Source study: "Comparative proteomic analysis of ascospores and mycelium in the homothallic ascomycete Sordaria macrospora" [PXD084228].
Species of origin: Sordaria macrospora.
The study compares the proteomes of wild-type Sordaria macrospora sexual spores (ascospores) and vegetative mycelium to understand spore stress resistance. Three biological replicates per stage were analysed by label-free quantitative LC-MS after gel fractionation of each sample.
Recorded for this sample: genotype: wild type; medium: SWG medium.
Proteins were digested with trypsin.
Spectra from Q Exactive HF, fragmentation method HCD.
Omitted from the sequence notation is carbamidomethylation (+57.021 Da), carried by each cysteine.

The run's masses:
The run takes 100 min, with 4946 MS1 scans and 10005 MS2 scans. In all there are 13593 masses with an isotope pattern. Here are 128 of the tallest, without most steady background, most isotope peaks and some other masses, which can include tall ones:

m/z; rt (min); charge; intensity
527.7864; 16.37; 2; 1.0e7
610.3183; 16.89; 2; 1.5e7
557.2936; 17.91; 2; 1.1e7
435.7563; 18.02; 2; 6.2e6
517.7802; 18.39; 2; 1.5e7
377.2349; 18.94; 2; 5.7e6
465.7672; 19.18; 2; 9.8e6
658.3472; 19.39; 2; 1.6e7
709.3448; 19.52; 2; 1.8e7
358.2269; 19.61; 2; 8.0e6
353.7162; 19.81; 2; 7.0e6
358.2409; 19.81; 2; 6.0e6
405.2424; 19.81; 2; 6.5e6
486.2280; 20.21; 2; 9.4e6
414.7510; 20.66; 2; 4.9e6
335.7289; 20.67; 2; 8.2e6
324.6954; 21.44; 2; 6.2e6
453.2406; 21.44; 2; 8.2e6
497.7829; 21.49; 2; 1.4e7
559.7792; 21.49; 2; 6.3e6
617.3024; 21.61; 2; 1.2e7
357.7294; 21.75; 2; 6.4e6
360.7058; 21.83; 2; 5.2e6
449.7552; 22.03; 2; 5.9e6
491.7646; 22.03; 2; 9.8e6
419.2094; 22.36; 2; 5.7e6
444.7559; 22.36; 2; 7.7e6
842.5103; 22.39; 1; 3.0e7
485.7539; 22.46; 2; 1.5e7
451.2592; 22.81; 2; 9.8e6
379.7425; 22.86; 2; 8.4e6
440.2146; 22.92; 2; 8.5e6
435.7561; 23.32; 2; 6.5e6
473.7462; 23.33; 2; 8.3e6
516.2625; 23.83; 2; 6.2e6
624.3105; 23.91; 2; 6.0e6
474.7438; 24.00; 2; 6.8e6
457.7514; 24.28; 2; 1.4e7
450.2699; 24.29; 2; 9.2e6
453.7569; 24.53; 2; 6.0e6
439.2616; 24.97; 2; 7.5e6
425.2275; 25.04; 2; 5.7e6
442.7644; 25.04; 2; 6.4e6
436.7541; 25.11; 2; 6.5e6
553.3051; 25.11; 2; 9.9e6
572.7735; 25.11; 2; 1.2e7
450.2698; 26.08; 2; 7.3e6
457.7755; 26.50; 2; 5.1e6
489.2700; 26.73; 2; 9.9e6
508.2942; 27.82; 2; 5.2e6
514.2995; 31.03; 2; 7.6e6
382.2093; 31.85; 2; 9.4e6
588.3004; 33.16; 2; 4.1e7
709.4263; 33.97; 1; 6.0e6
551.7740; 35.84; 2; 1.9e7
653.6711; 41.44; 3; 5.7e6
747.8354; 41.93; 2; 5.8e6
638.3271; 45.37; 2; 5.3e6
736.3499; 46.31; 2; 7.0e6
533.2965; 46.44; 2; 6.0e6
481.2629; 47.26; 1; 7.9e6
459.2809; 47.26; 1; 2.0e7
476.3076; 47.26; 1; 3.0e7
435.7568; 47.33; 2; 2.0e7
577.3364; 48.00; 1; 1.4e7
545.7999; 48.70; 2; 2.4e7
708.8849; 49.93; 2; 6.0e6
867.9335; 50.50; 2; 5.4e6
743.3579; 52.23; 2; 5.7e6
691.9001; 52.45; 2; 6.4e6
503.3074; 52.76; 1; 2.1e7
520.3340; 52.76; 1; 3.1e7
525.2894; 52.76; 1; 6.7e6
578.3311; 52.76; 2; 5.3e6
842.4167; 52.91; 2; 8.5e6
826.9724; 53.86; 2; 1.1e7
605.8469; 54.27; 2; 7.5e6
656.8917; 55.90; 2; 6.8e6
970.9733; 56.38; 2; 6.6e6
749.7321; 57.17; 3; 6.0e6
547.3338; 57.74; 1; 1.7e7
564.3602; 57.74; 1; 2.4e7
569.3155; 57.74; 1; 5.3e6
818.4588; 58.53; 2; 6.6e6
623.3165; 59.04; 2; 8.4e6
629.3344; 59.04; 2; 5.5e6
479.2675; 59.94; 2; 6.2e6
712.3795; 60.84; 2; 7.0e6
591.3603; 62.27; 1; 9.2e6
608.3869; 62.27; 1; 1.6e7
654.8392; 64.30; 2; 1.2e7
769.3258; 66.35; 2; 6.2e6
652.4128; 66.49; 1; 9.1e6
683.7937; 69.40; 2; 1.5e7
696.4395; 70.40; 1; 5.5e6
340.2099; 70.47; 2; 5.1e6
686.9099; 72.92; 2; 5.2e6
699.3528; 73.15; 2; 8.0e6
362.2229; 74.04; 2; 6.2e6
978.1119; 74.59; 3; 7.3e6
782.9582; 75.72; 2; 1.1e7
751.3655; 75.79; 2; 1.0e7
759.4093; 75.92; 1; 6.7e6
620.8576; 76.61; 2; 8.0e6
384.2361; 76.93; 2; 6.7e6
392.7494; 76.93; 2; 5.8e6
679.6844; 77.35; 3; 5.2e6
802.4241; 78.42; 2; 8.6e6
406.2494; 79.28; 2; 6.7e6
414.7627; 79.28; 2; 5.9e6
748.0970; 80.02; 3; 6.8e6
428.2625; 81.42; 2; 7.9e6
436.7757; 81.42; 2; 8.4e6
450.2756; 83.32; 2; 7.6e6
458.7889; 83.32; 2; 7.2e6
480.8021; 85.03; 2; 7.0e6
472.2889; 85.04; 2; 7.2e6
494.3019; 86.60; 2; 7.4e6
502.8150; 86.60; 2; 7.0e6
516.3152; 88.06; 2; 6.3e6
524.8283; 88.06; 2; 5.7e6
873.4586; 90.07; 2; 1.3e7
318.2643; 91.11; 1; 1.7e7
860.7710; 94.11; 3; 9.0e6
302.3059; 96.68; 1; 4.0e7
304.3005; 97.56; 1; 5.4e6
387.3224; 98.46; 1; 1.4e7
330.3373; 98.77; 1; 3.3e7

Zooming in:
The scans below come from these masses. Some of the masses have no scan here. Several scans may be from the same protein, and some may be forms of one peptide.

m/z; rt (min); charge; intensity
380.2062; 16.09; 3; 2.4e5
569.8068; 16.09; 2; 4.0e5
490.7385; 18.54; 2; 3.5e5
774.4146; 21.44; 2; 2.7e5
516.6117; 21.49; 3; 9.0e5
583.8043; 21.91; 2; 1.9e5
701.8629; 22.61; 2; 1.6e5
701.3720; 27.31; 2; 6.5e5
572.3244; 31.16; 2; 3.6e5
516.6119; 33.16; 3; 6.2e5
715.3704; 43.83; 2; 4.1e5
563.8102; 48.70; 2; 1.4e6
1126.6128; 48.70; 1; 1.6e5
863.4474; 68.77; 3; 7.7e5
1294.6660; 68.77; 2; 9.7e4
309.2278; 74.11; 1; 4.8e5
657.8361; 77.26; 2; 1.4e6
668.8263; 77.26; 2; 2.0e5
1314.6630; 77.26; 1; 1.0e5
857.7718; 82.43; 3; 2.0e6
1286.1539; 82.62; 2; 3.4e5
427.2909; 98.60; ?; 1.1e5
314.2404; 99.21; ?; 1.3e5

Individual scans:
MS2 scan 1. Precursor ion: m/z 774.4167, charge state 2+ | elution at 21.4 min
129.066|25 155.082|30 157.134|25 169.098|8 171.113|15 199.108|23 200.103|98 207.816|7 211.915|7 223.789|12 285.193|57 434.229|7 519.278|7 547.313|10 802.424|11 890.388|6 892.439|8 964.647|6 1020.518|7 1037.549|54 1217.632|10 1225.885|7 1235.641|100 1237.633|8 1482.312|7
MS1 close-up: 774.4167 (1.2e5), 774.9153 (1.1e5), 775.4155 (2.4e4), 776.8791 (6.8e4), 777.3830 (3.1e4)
Peak identities:
434.229 y4
547.313 y5
1037.549 y10
519.278 y10++
1235.641 y12
129.066 b2
200.103 b3
1020.518 y10-NH3
1217.632 y12-H2O
169.098 internal PA
171.113 internal LG
199.108 internal PT
Proposed peptide: AGAIPTPANAHLGTEK
Certainty: highly likely, 90%
Other possibilities: none
Protein: Uncharacterized protein (SMACR_04724, A0A8S8ZL00)

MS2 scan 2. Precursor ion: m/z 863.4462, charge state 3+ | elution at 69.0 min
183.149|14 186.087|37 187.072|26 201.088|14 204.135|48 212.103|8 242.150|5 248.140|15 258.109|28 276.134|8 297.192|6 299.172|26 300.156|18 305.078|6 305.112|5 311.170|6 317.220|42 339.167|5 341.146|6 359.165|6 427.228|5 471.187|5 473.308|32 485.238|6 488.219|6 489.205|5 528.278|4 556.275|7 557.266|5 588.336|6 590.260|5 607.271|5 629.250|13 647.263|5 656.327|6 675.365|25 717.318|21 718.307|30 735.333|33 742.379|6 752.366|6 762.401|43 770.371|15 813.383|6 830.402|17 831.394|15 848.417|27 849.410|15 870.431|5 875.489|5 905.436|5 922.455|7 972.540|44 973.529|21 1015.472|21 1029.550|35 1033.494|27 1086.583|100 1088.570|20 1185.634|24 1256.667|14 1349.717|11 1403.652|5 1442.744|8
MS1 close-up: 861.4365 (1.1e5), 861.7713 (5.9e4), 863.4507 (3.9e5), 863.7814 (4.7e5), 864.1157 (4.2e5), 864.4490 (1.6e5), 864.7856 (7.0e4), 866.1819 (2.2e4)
Peak identities:
204.135 y2
317.220 y3
473.308 y5
588.336 y6
675.365 y7
762.401 y8
875.489 y9
972.540 y10
1029.550 y11
1086.583 y12
1185.634 y13
1256.667 y14
1442.744 y16
276.134 b2
607.271 b5
735.333 b7
848.417 b8
905.436 b9
1033.494 b10
359.165 b3-H2O
488.219 b4-H2O
489.205 b4-NH3
647.263 b6-NH3
717.318 b7-H2O
718.307 b7-NH3
830.402 b8-H2O
831.394 b8-NH3
1015.472 b10-H2O
248.140 a2
186.087 internal GQ
187.072 internal GE
201.088 internal EA
212.103 internal GGP
242.150 internal QI
258.109 internal GEA
299.172 internal IGQ
300.156 internal IGE
311.170 internal VGGP
Proposed peptide: QFTETGAIGQIGEAVGGPLSSDGVIGK
Certainty: almost certain, 99%
Other possibilities: none
Protein: Uncharacterized protein (SMACR_04724, A0A8S8ZL00)

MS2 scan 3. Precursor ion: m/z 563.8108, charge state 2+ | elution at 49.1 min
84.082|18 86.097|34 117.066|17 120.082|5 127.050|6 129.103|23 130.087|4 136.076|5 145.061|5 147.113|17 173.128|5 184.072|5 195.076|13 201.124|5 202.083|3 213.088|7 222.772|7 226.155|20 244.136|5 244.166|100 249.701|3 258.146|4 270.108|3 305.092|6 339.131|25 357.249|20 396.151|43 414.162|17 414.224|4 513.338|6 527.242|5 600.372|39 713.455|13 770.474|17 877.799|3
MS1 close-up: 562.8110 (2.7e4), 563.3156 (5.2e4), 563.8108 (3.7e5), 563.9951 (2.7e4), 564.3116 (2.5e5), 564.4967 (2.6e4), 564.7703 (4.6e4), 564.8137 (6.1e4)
Peak identities:
147.113 y1
244.166 y2
357.249 y3
513.338 y5
600.372 y6
713.455 y7
770.474 y8
213.088 b2
270.108 b3
414.162 b5
527.242 b6
129.103 y1-H2O
130.087 y1-NH3
226.155 y2-H2O
195.076 b2-H2O
339.131 b4-H2O
396.151 b5-H2O
117.066 internal GS-CO
127.050 internal GS-H2O
145.061 internal GS
173.128 internal LS-CO
184.072 internal GSG-H2O
201.124 internal LS
202.083 internal GSG
258.146 internal SGL
84.082 imm K-NH3
86.097 imm L/I
Proposed peptide: (-17.03)-QTGSGLSGVLPK
Certainty: almost certain, 99%
Other possibilities: none
Protein: Uncharacterized protein (SMACR_04724, A0A8S8ZL00)

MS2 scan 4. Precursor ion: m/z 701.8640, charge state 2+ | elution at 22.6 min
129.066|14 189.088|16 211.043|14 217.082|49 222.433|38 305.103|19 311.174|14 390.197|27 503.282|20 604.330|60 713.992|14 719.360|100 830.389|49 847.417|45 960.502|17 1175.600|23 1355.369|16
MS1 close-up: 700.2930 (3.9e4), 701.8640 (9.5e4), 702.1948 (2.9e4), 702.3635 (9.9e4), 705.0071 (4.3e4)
Peak identities:
390.197 y4
503.282 y5
604.330 y6
719.360 y7
847.417 y8
960.502 y9
1175.600 y12
129.066 b2
830.389 y8-NH3
189.088 internal N(+0.98)T-CO
217.082 internal N(+0.98)T
Proposed peptide: GAVGGTIQN(+0.98)TLGGEK
Certainty: almost certain, 99%
Other possibilities: none
Protein: Uncharacterized protein (SMACR_04724, A0A8S8ZL00)

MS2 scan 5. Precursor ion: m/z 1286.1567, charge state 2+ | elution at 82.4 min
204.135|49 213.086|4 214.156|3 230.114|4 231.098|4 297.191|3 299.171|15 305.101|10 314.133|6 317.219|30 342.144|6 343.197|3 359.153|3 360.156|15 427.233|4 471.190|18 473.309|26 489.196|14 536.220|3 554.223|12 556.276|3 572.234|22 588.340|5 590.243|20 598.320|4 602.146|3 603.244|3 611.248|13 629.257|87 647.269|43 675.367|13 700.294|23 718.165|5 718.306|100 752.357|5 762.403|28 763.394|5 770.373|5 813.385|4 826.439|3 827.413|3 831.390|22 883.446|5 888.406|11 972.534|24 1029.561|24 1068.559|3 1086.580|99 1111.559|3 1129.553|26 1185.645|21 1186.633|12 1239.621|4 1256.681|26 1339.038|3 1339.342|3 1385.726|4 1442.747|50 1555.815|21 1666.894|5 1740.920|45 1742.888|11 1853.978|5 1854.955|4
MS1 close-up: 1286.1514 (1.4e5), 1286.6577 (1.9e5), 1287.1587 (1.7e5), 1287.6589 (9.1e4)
Relative to scan 2, this peptide measures about 17.02 Da lighter. Recurring here: scan 2's y7, y8, y10, y11, y12, y13, y14 and y16. Moved by the same mass: scan 2's b5 to 590.243, b7 to 718.306, b8 to 831.390, b9 to 888.406.
Peak identities:
204.135 y2
317.219 y3
473.309 y5
588.340 y6
675.367 y7
762.403 y8
972.534 y10
1029.561 y11
1086.580 y12
1185.645 y13
1256.681 y14
1385.726 y15
1442.747 y16
1555.815 y17
1740.920 y19
1853.978 y20
360.156 b3
489.196 b4
590.243 b5
647.269 b6
718.306 b7
831.390 b8
888.406 b9
1129.553 b11
1068.559 y12-H2O
342.144 b3-H2O
471.190 b4-H2O
572.234 b5-H2O
629.257 b6-H2O
700.294 b7-H2O
813.385 b8-H2O
1111.559 b11-H2O
213.086 internal TE-H2O
230.114 internal TGA
231.098 internal TE
299.171 internal IGQ
343.197 internal TGAI
359.153 internal ETGA
Proposed peptide: (-17.03)-QFTETGAIGQIGEAVGGPLSSDGVIGK
Certainty: almost certain, 99%
Other possibilities: none
Protein: Uncharacterized protein (SMACR_04724, A0A8S8ZL00)

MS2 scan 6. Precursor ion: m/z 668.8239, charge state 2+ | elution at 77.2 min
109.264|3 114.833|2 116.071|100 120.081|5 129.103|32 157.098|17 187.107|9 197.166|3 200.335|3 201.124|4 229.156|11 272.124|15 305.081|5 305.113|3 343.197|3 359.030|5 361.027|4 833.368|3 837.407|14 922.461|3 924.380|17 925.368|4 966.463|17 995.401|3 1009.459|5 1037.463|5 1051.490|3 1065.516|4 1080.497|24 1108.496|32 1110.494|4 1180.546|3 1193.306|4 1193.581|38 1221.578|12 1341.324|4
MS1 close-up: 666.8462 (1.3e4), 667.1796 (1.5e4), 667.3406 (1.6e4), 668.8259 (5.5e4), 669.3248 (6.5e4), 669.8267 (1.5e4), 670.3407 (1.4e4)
Peak identities:
116.071 y1
229.156 y2
837.407 y7
966.463 y8
1065.516 y9
1180.546 y10
157.098 b2
272.124 b3
924.380 b8
1037.463 b9
1108.496 b10
1221.578 b11
129.103 a2
1009.459 a9
1080.497 a10
1193.581 a11
Proposed peptide: GVDVEIECIALP and a sodium ion in place of a proton (+21.982 Da), position not fixed by the fragments
Certainty: highly likely, 90%
Other possibilities: none
Protein: Uncharacterized protein (SMACR_08484, A0A8S9A3U1)

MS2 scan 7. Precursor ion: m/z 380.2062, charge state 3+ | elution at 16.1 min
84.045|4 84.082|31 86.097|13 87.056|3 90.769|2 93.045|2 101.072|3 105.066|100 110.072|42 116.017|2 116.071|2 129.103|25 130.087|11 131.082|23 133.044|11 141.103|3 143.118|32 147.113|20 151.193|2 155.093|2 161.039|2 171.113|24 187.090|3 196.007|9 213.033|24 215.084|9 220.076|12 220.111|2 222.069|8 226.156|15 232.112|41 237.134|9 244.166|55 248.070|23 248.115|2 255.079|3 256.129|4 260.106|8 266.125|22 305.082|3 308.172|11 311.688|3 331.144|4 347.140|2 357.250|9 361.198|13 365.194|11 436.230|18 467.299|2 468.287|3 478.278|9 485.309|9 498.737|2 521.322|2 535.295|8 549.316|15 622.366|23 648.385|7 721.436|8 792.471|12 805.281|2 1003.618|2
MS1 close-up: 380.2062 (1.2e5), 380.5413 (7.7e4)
Peak identities:
147.113 y1
244.166 y2
357.250 y3
485.309 y4
622.366 y5
311.688 y5++
721.436 y6
792.471 y7
248.070 b2
347.140 b3
129.103 y1-H2O
130.087 y1-NH3
226.156 y2-H2O
467.299 y4-H2O
468.287 y4-NH3
220.076 a2
308.172 internal AVH
331.144 internal CVA
365.194 internal VHQ
436.230 internal AVHQ
478.278 internal VHQL
84.045 imm Q-NH3
84.082 imm K-NH3
86.097 imm L/I
101.072 imm Q
110.072 imm H
133.044 imm C(cam)
Proposed peptide: SCVAVHQLPK
Certainty: almost certain, 99%
Other possibilities: none
Protein: Uncharacterized protein (SMACR_08484, A0A8S9A3U1)

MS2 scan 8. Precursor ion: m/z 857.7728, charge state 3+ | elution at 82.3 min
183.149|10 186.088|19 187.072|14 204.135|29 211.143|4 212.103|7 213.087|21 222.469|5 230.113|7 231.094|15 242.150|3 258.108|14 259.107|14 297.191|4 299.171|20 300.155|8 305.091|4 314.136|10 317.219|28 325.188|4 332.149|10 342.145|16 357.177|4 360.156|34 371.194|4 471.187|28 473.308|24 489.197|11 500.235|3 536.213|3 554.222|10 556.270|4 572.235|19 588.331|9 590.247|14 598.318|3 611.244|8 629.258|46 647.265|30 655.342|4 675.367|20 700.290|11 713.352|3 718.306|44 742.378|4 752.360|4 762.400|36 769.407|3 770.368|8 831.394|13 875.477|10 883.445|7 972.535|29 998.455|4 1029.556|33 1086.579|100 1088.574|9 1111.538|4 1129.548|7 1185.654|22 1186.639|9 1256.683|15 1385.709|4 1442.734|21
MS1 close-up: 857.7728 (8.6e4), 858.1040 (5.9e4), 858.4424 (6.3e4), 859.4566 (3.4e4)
The same neutral mass as scan 5, at another charge and at about the same time. Recurring here: scan 5's y8, y10, y11, y12, y13, y14, y15 and y16.
Peak identities:
204.135 y2
317.219 y3
473.308 y5
588.331 y6
675.367 y7
762.400 y8
875.477 y9
972.535 y10
1029.556 y11
1086.579 y12
1185.654 y13
1256.683 y14
1385.709 y15
1442.734 y16
259.107 b2
360.156 b3
489.197 b4
590.247 b5
647.265 b6
718.306 b7
831.394 b8
1129.548 b11
713.352 y16-NH3++
769.407 y17-H2O++
342.145 b3-H2O
471.187 b4-H2O
572.235 b5-H2O
629.258 b6-H2O
700.290 b7-H2O
998.455 b10-H2O
1111.538 b11-H2O
183.149 internal PL-CO
186.088 internal GQ
187.072 internal GE
211.143 internal PL
212.103 internal GGP
230.113 internal TGA
242.150 internal QI
258.108 internal GEA
299.171 internal IGQ
300.155 internal IGE
325.188 internal GGPL
357.177 internal GEAV
371.194 internal IGEA
500.235 internal PLSSD
Proposed peptide: (-17.03)-QFTETGAIGQIGEAVGGPLSSDGVIGK
Certainty: almost certain, 99%
Other possibilities: none
Protein: Uncharacterized protein (SMACR_04724, A0A8S8ZL00)

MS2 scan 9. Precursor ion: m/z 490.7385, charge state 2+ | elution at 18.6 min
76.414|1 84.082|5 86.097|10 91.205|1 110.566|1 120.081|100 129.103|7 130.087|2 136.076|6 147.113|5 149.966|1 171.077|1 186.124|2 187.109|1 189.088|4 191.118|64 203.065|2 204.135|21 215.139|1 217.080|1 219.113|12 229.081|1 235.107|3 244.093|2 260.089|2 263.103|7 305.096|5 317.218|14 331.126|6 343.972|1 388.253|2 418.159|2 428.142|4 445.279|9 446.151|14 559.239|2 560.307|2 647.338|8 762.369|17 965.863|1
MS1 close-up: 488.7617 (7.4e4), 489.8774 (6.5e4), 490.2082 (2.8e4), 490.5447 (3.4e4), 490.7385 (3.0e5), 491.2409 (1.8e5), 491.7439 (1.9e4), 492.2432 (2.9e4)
Peak identities:
147.113 y1
204.135 y2
317.218 y3
388.253 y4
445.279 y5
560.307 y6
647.338 y7
762.369 y8
219.113 b2
129.103 y1-H2O
130.087 y1-NH3
186.124 y2-H2O
187.109 y2-NH3
191.118 a2
203.065 internal DS
235.107 internal FD-CO
244.093 internal DGA
260.089 internal SDG
263.103 internal FD
331.126 internal SDGA
84.082 imm K-NH3
86.097 imm L/I
120.081 imm F
Proposed peptide: AFDSDGAIGK
Certainty: almost certain, 99%
Other possibilities: none
Protein: Uncharacterized protein (SMACR_04724, A0A8S8ZL00)

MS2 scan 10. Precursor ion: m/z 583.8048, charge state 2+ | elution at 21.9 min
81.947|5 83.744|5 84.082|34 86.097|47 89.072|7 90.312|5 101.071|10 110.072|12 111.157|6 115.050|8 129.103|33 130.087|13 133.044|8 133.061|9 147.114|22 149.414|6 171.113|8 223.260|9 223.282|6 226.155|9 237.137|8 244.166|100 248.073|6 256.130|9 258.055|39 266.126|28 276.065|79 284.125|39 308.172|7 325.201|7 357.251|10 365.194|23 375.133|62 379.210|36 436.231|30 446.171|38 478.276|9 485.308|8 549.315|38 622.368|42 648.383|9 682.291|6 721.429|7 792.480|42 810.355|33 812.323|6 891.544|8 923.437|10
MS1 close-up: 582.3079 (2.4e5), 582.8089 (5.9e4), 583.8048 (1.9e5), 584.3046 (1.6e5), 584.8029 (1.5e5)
Relative to scan 7, the neutral mass is about 28.00 Da heavier. Recurring here: scan 7's y1, y2, y3, y4, y5, y6 and y7. Moved by the same mass: that scan's b2 to 276.065, b3 to 375.133.
Peak identities:
147.114 y1
244.166 y2
357.251 y3
485.308 y4
622.368 y5
721.429 y6
792.480 y7
891.544 y8
276.065 b2
375.133 b3
446.171 b4
682.291 b6
810.355 b7
923.437 b8
129.103 y1-H2O
130.087 y1-NH3
226.155 y2-H2O
258.055 b2-H2O
248.073 a2
171.113 internal VA
237.137 internal VH
266.126 internal HQ
308.172 internal AVH
365.194 internal VHQ
379.210 internal HQL
436.231 internal AVHQ
478.276 internal VHQL
84.082 imm K-NH3
86.097 imm L/I
101.071 imm Q
110.072 imm H
133.044 imm C(cam)
Proposed peptide: (+27.99)-SCVAVHQLPK
Certainty: highly likely, 90%
Other possibilities: none
Protein: Uncharacterized protein (SMACR_08484, A0A8S9A3U1)

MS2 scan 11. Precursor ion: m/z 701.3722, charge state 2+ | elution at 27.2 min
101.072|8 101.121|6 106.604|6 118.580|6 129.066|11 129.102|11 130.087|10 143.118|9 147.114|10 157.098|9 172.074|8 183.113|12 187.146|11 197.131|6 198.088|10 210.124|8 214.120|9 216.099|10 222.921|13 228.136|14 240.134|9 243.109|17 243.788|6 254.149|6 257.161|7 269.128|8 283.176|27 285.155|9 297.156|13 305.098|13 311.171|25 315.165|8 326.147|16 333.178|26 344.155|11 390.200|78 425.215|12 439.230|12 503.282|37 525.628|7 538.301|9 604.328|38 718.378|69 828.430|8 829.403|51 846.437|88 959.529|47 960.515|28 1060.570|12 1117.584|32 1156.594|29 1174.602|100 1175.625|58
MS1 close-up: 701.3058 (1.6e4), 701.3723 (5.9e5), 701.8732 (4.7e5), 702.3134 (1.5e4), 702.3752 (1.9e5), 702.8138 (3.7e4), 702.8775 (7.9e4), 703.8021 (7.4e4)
Relative to scan 4, this peptide measures about 0.98 Da lighter. Recurring here: that scan's b2, y4, y5 and y6. Moved by the same mass: that scan's y7 to 718.378, y8 to 846.437, y9 to 959.529, y12 to 1174.602.
Peak identities:
147.114 y1
333.178 y3
390.200 y4
503.282 y5
604.328 y6
718.378 y7
846.437 y8
959.529 y9
1060.570 y10
1117.584 y11
1174.602 y12
129.066 b2
228.136 b3
285.155 b4
129.102 y1-H2O
130.087 y1-NH3
315.165 y3-H2O
828.430 y8-H2O
829.403 y8-NH3
1156.594 y12-H2O
210.124 b3-H2O
425.215 b6-H2O
538.301 b7-H2O
101.072 a2
257.161 a4
157.098 internal VG
198.088 internal NT-H2O
214.120 internal VGG
216.099 internal NT
243.109 internal QN
326.147 internal QNT-H2O
344.155 internal QNT
Proposed peptide: GAVGGTIQNTLGGEK
Certainty: almost certain, 99%
Other possibilities: none
Protein: Uncharacterized protein (SMACR_04724, A0A8S8ZL00)

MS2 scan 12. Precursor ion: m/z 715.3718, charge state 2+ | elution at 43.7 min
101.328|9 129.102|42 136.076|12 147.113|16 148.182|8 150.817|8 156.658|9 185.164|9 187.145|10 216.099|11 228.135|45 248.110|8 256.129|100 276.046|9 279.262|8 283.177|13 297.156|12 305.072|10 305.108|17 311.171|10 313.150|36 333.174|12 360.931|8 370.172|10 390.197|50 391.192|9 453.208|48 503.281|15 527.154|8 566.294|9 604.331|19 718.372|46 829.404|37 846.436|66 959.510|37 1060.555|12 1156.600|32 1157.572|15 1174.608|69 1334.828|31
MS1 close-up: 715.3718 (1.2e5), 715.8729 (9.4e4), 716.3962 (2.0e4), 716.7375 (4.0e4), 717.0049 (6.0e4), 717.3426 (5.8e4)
Against scan 11, this peptide measures about 28.00 Da heavier. The peaks in common include that scan's y4, y5, y6, y7, y8, y9, y10 and y12. Moved by the same mass: that scan's b3 to 256.129, b4 to 313.150.
Peak identities:
147.113 y1
333.174 y3
390.197 y4
503.281 y5
604.331 y6
718.372 y7
846.436 y8
959.510 y9
1060.555 y10
1174.608 y12
256.129 b3
313.150 b4
370.172 b5
129.102 y1-H2O
829.404 y8-NH3
1156.600 y12-H2O
1157.572 y12-NH3
453.208 b6-H2O
566.294 b7-H2O
228.135 a3
216.099 internal NT
Proposed peptide: (+27.99)-GAVGGTIQNTLGGEK
Certainty: highly likely, 90%
Other possibilities: none
Protein: Uncharacterized protein (SMACR_04724, A0A8S8ZL00)

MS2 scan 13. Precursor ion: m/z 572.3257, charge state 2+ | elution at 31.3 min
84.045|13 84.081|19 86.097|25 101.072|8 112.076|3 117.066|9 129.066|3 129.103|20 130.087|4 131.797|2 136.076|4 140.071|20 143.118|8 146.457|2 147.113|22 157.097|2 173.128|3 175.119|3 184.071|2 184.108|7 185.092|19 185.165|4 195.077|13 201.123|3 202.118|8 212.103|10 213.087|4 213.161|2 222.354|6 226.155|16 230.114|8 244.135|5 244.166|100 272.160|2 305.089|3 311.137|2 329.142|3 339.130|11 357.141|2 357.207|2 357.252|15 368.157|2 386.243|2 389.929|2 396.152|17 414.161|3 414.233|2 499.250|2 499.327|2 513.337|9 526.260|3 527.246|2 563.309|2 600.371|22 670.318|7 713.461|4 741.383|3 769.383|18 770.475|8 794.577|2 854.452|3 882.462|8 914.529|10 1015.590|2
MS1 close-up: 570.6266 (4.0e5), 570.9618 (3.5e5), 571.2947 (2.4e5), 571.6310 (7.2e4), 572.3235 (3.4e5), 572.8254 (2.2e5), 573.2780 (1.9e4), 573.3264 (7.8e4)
Compared with scan 3, the neutral mass is about 17.03 Da heavier. The peaks in common include that scan's y1, y2, y3, y5, y6, y7 and y8. Shifted by that mass: that scan's b2 to 230.114.
Peak identities:
147.113 y1
244.166 y2
357.252 y3
513.337 y5
600.371 y6
713.461 y7
770.475 y8
914.529 y10
1015.590 y11
230.114 b2
129.103 y1-H2O
130.087 y1-NH3
226.155 y2-H2O
212.103 b2-H2O
213.087 b2-NH3
357.141 b4-NH3
414.161 b5-NH3
526.260 b6-H2O
527.246 b6-NH3
670.318 b8-H2O
769.383 b9-H2O
882.462 b10-H2O
101.072 a1
202.118 a2
563.309 p-H2O++
157.097 internal GV
173.128 internal LS-CO
185.165 internal VL-CO
201.123 internal LS
213.161 internal VL
84.045 imm Q-NH3
84.081 imm K-NH3
86.097 imm L/I
Proposed peptide: QTGSGLSGVLPK
Certainty: almost certain, 99%
Other possibilities: none
Protein: Uncharacterized protein (SMACR_04724, A0A8S8ZL00)

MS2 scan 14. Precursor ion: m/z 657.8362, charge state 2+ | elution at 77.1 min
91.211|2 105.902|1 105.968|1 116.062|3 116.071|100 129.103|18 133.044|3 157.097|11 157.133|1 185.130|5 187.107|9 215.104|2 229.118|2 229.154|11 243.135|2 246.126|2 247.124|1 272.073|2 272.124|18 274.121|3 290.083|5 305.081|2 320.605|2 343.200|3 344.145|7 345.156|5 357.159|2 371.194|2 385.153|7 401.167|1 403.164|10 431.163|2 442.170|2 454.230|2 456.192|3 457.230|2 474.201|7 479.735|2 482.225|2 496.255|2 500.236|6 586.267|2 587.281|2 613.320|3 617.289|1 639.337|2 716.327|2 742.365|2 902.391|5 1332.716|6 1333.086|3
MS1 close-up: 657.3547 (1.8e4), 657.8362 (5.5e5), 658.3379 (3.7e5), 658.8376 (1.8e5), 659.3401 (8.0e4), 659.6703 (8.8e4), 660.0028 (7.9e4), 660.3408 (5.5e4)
Compared with scan 6, this peptide measures about 21.98 Da lighter. Recurring here: scan 6's b2, b3, y1 and y2. Shifted by that mass: scan 6's b8 to 902.391.
Peak identities:
116.071 y1
229.154 y2
157.097 b2
272.124 b3
371.194 b4
500.236 b5
613.320 b6
742.365 b7
902.391 b8
482.225 b5-H2O
129.103 a2
343.200 a4
157.133 internal IA-CO
185.130 internal IA
187.107 internal VD-CO
215.104 internal VD
229.118 internal VE
243.135 internal EI
246.126 internal CI-CO
272.073 internal EC-H2O
274.121 internal CI
290.083 internal EC
344.145 internal DVE
385.153 internal IEC-H2O
403.164 internal IEC
457.230 internal DVEI
474.201 internal ECIA
133.044 imm C(cam)
Proposed peptide: GVDVEIECIALP
Certainty: almost certain, 99%
Other possibilities: none
Protein: Uncharacterized protein (SMACR_08484, A0A8S9A3U1)

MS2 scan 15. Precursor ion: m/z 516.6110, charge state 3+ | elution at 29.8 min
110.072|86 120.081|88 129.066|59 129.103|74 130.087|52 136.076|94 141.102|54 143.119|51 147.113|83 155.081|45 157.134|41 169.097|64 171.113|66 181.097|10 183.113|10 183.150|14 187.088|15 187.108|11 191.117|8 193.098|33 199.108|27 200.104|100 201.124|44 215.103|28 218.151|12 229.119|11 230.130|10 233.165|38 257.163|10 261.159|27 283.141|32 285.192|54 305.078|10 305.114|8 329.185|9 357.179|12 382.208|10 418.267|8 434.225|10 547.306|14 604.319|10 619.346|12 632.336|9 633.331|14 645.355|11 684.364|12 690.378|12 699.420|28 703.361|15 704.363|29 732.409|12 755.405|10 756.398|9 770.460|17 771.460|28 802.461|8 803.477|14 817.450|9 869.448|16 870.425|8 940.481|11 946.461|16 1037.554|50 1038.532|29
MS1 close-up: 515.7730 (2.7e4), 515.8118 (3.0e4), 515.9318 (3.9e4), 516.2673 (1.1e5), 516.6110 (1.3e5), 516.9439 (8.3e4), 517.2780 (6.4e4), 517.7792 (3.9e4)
Same neutral mass as scan 1, in a different charge state, but 8 min later. Recurring here: that scan's b2, b3, y4, y5 and y10.
Peak identities:
147.113 y1
434.225 y4
547.306 y5
684.364 y6
755.405 y7
869.448 y8
940.481 y9
1037.554 y10
129.066 b2
200.104 b3
129.103 y1-H2O
130.087 y1-NH3
283.141 internal PAN
604.319 internal PANAHL
110.072 imm H
Proposed peptide: AGAIPTPANAHLGTEK
Certainty: almost certain, 99%
Other possibilities: none
Protein: Uncharacterized protein (SMACR_04724, A0A8S8ZL00)

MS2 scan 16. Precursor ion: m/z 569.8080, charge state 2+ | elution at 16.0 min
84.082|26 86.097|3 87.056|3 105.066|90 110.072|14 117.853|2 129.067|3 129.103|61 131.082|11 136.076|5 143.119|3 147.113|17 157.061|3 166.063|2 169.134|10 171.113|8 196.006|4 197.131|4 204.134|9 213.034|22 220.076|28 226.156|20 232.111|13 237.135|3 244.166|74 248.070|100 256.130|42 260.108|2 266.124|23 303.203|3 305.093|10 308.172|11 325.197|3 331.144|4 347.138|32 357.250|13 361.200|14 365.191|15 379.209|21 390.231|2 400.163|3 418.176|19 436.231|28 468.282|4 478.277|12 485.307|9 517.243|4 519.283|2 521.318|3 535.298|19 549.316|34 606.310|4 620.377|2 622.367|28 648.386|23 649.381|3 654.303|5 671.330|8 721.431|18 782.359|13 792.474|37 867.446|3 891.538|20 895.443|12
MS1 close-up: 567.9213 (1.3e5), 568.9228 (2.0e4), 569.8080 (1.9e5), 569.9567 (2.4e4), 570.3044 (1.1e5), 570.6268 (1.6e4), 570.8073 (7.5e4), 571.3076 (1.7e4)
The same neutral mass as scan 7, at another charge and at about the same time. The peaks in common include that scan's b3, y1, y2, y3, y4, y5, y6 and y7.
Peak identities:
147.113 y1
244.166 y2
357.250 y3
485.307 y4
622.367 y5
721.431 y6
792.474 y7
891.538 y8
248.070 b2
347.138 b3
418.176 b4
517.243 b5
654.303 b6
782.359 b7
895.443 b8
129.103 y1-H2O
226.156 y2-H2O
468.282 y4-NH3
400.163 b4-H2O
220.076 a2
867.446 a8
143.119 internal VA-CO
171.113 internal VA
232.111 internal CV-CO
237.135 internal VH
260.108 internal CV
266.124 internal HQ
308.172 internal AVH
331.144 internal CVA
365.191 internal VHQ
379.209 internal HQL
436.231 internal AVHQ
478.277 internal VHQL
84.082 imm K-NH3
86.097 imm L/I
110.072 imm H
Proposed peptide: SCVAVHQLPK
Certainty: almost certain, 99%
Other possibilities: none
Protein: Uncharacterized protein (SMACR_08484, A0A8S9A3U1)

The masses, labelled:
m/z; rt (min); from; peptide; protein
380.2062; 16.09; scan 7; SCVAVHQLPK; Uncharacterized protein (A0A8S9A3U1)
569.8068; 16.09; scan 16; SCVAVHQLPK; Uncharacterized protein (A0A8S9A3U1)
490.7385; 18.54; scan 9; AFDSDGAIGK; Uncharacterized protein (A0A8S8ZL00)
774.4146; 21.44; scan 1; AGAIPTPANAHLGTEK; Uncharacterized protein (A0A8S8ZL00)
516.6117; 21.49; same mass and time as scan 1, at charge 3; AGAIPTPANAHLGTEK; Uncharacterized protein (A0A8S8ZL00)
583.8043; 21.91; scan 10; (+27.99)-SCVAVHQLPK; Uncharacterized protein (A0A8S9A3U1)
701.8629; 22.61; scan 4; GAVGGTIQN(+0.98)TLGGEK; Uncharacterized protein (A0A8S8ZL00)
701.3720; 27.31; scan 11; GAVGGTIQNTLGGEK; Uncharacterized protein (A0A8S8ZL00)
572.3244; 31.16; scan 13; QTGSGLSGVLPK; Uncharacterized protein (A0A8S8ZL00)
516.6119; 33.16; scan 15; AGAIPTPANAHLGTEK; Uncharacterized protein (A0A8S8ZL00)
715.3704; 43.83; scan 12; (+27.99)-GAVGGTIQNTLGGEK; Uncharacterized protein (A0A8S8ZL00)
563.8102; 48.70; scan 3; (-17.03)-QTGSGLSGVLPK; Uncharacterized protein (A0A8S8ZL00)
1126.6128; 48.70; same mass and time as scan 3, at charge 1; (-17.03)-QTGSGLSGVLPK; Uncharacterized protein (A0A8S8ZL00)
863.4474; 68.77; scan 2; QFTETGAIGQIGEAVGGPLSSDGVIGK; Uncharacterized protein (A0A8S8ZL00)
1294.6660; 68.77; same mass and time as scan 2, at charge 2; QFTETGAIGQIGEAVGGPLSSDGVIGK; Uncharacterized protein (A0A8S8ZL00)
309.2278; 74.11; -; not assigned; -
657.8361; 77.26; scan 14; GVDVEIECIALP; Uncharacterized protein (A0A8S9A3U1)
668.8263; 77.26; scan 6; GVDVEIECIALP with a sodium ion in place of a proton (+21.982 Da) (unlocalised); Uncharacterized protein (A0A8S9A3U1)
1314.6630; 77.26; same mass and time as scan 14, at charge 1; GVDVEIECIALP; Uncharacterized protein (A0A8S9A3U1)
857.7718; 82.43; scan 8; (-17.03)-QFTETGAIGQIGEAVGGPLSSDGVIGK; Uncharacterized protein (A0A8S8ZL00)
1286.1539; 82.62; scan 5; (-17.03)-QFTETGAIGQIGEAVGGPLSSDGVIGK; Uncharacterized protein (A0A8S8ZL00)
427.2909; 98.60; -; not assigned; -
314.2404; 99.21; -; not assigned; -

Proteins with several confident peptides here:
- Scans 1, 2, 3, 4, 5, 8, 9, 11, 12, 13 and 15: 5 peptides of Uncharacterized protein (SMACR_04724, A0A8S8ZL00). These scans cover residues 20-35, 42-78 and 84-110 of its 112 residues.
- Scans 6, 7, 10, 14 and 16: 2 peptides of Uncharacterized protein (SMACR_08484, A0A8S9A3U1). These scans cover residues 141-162 of its 162 residues.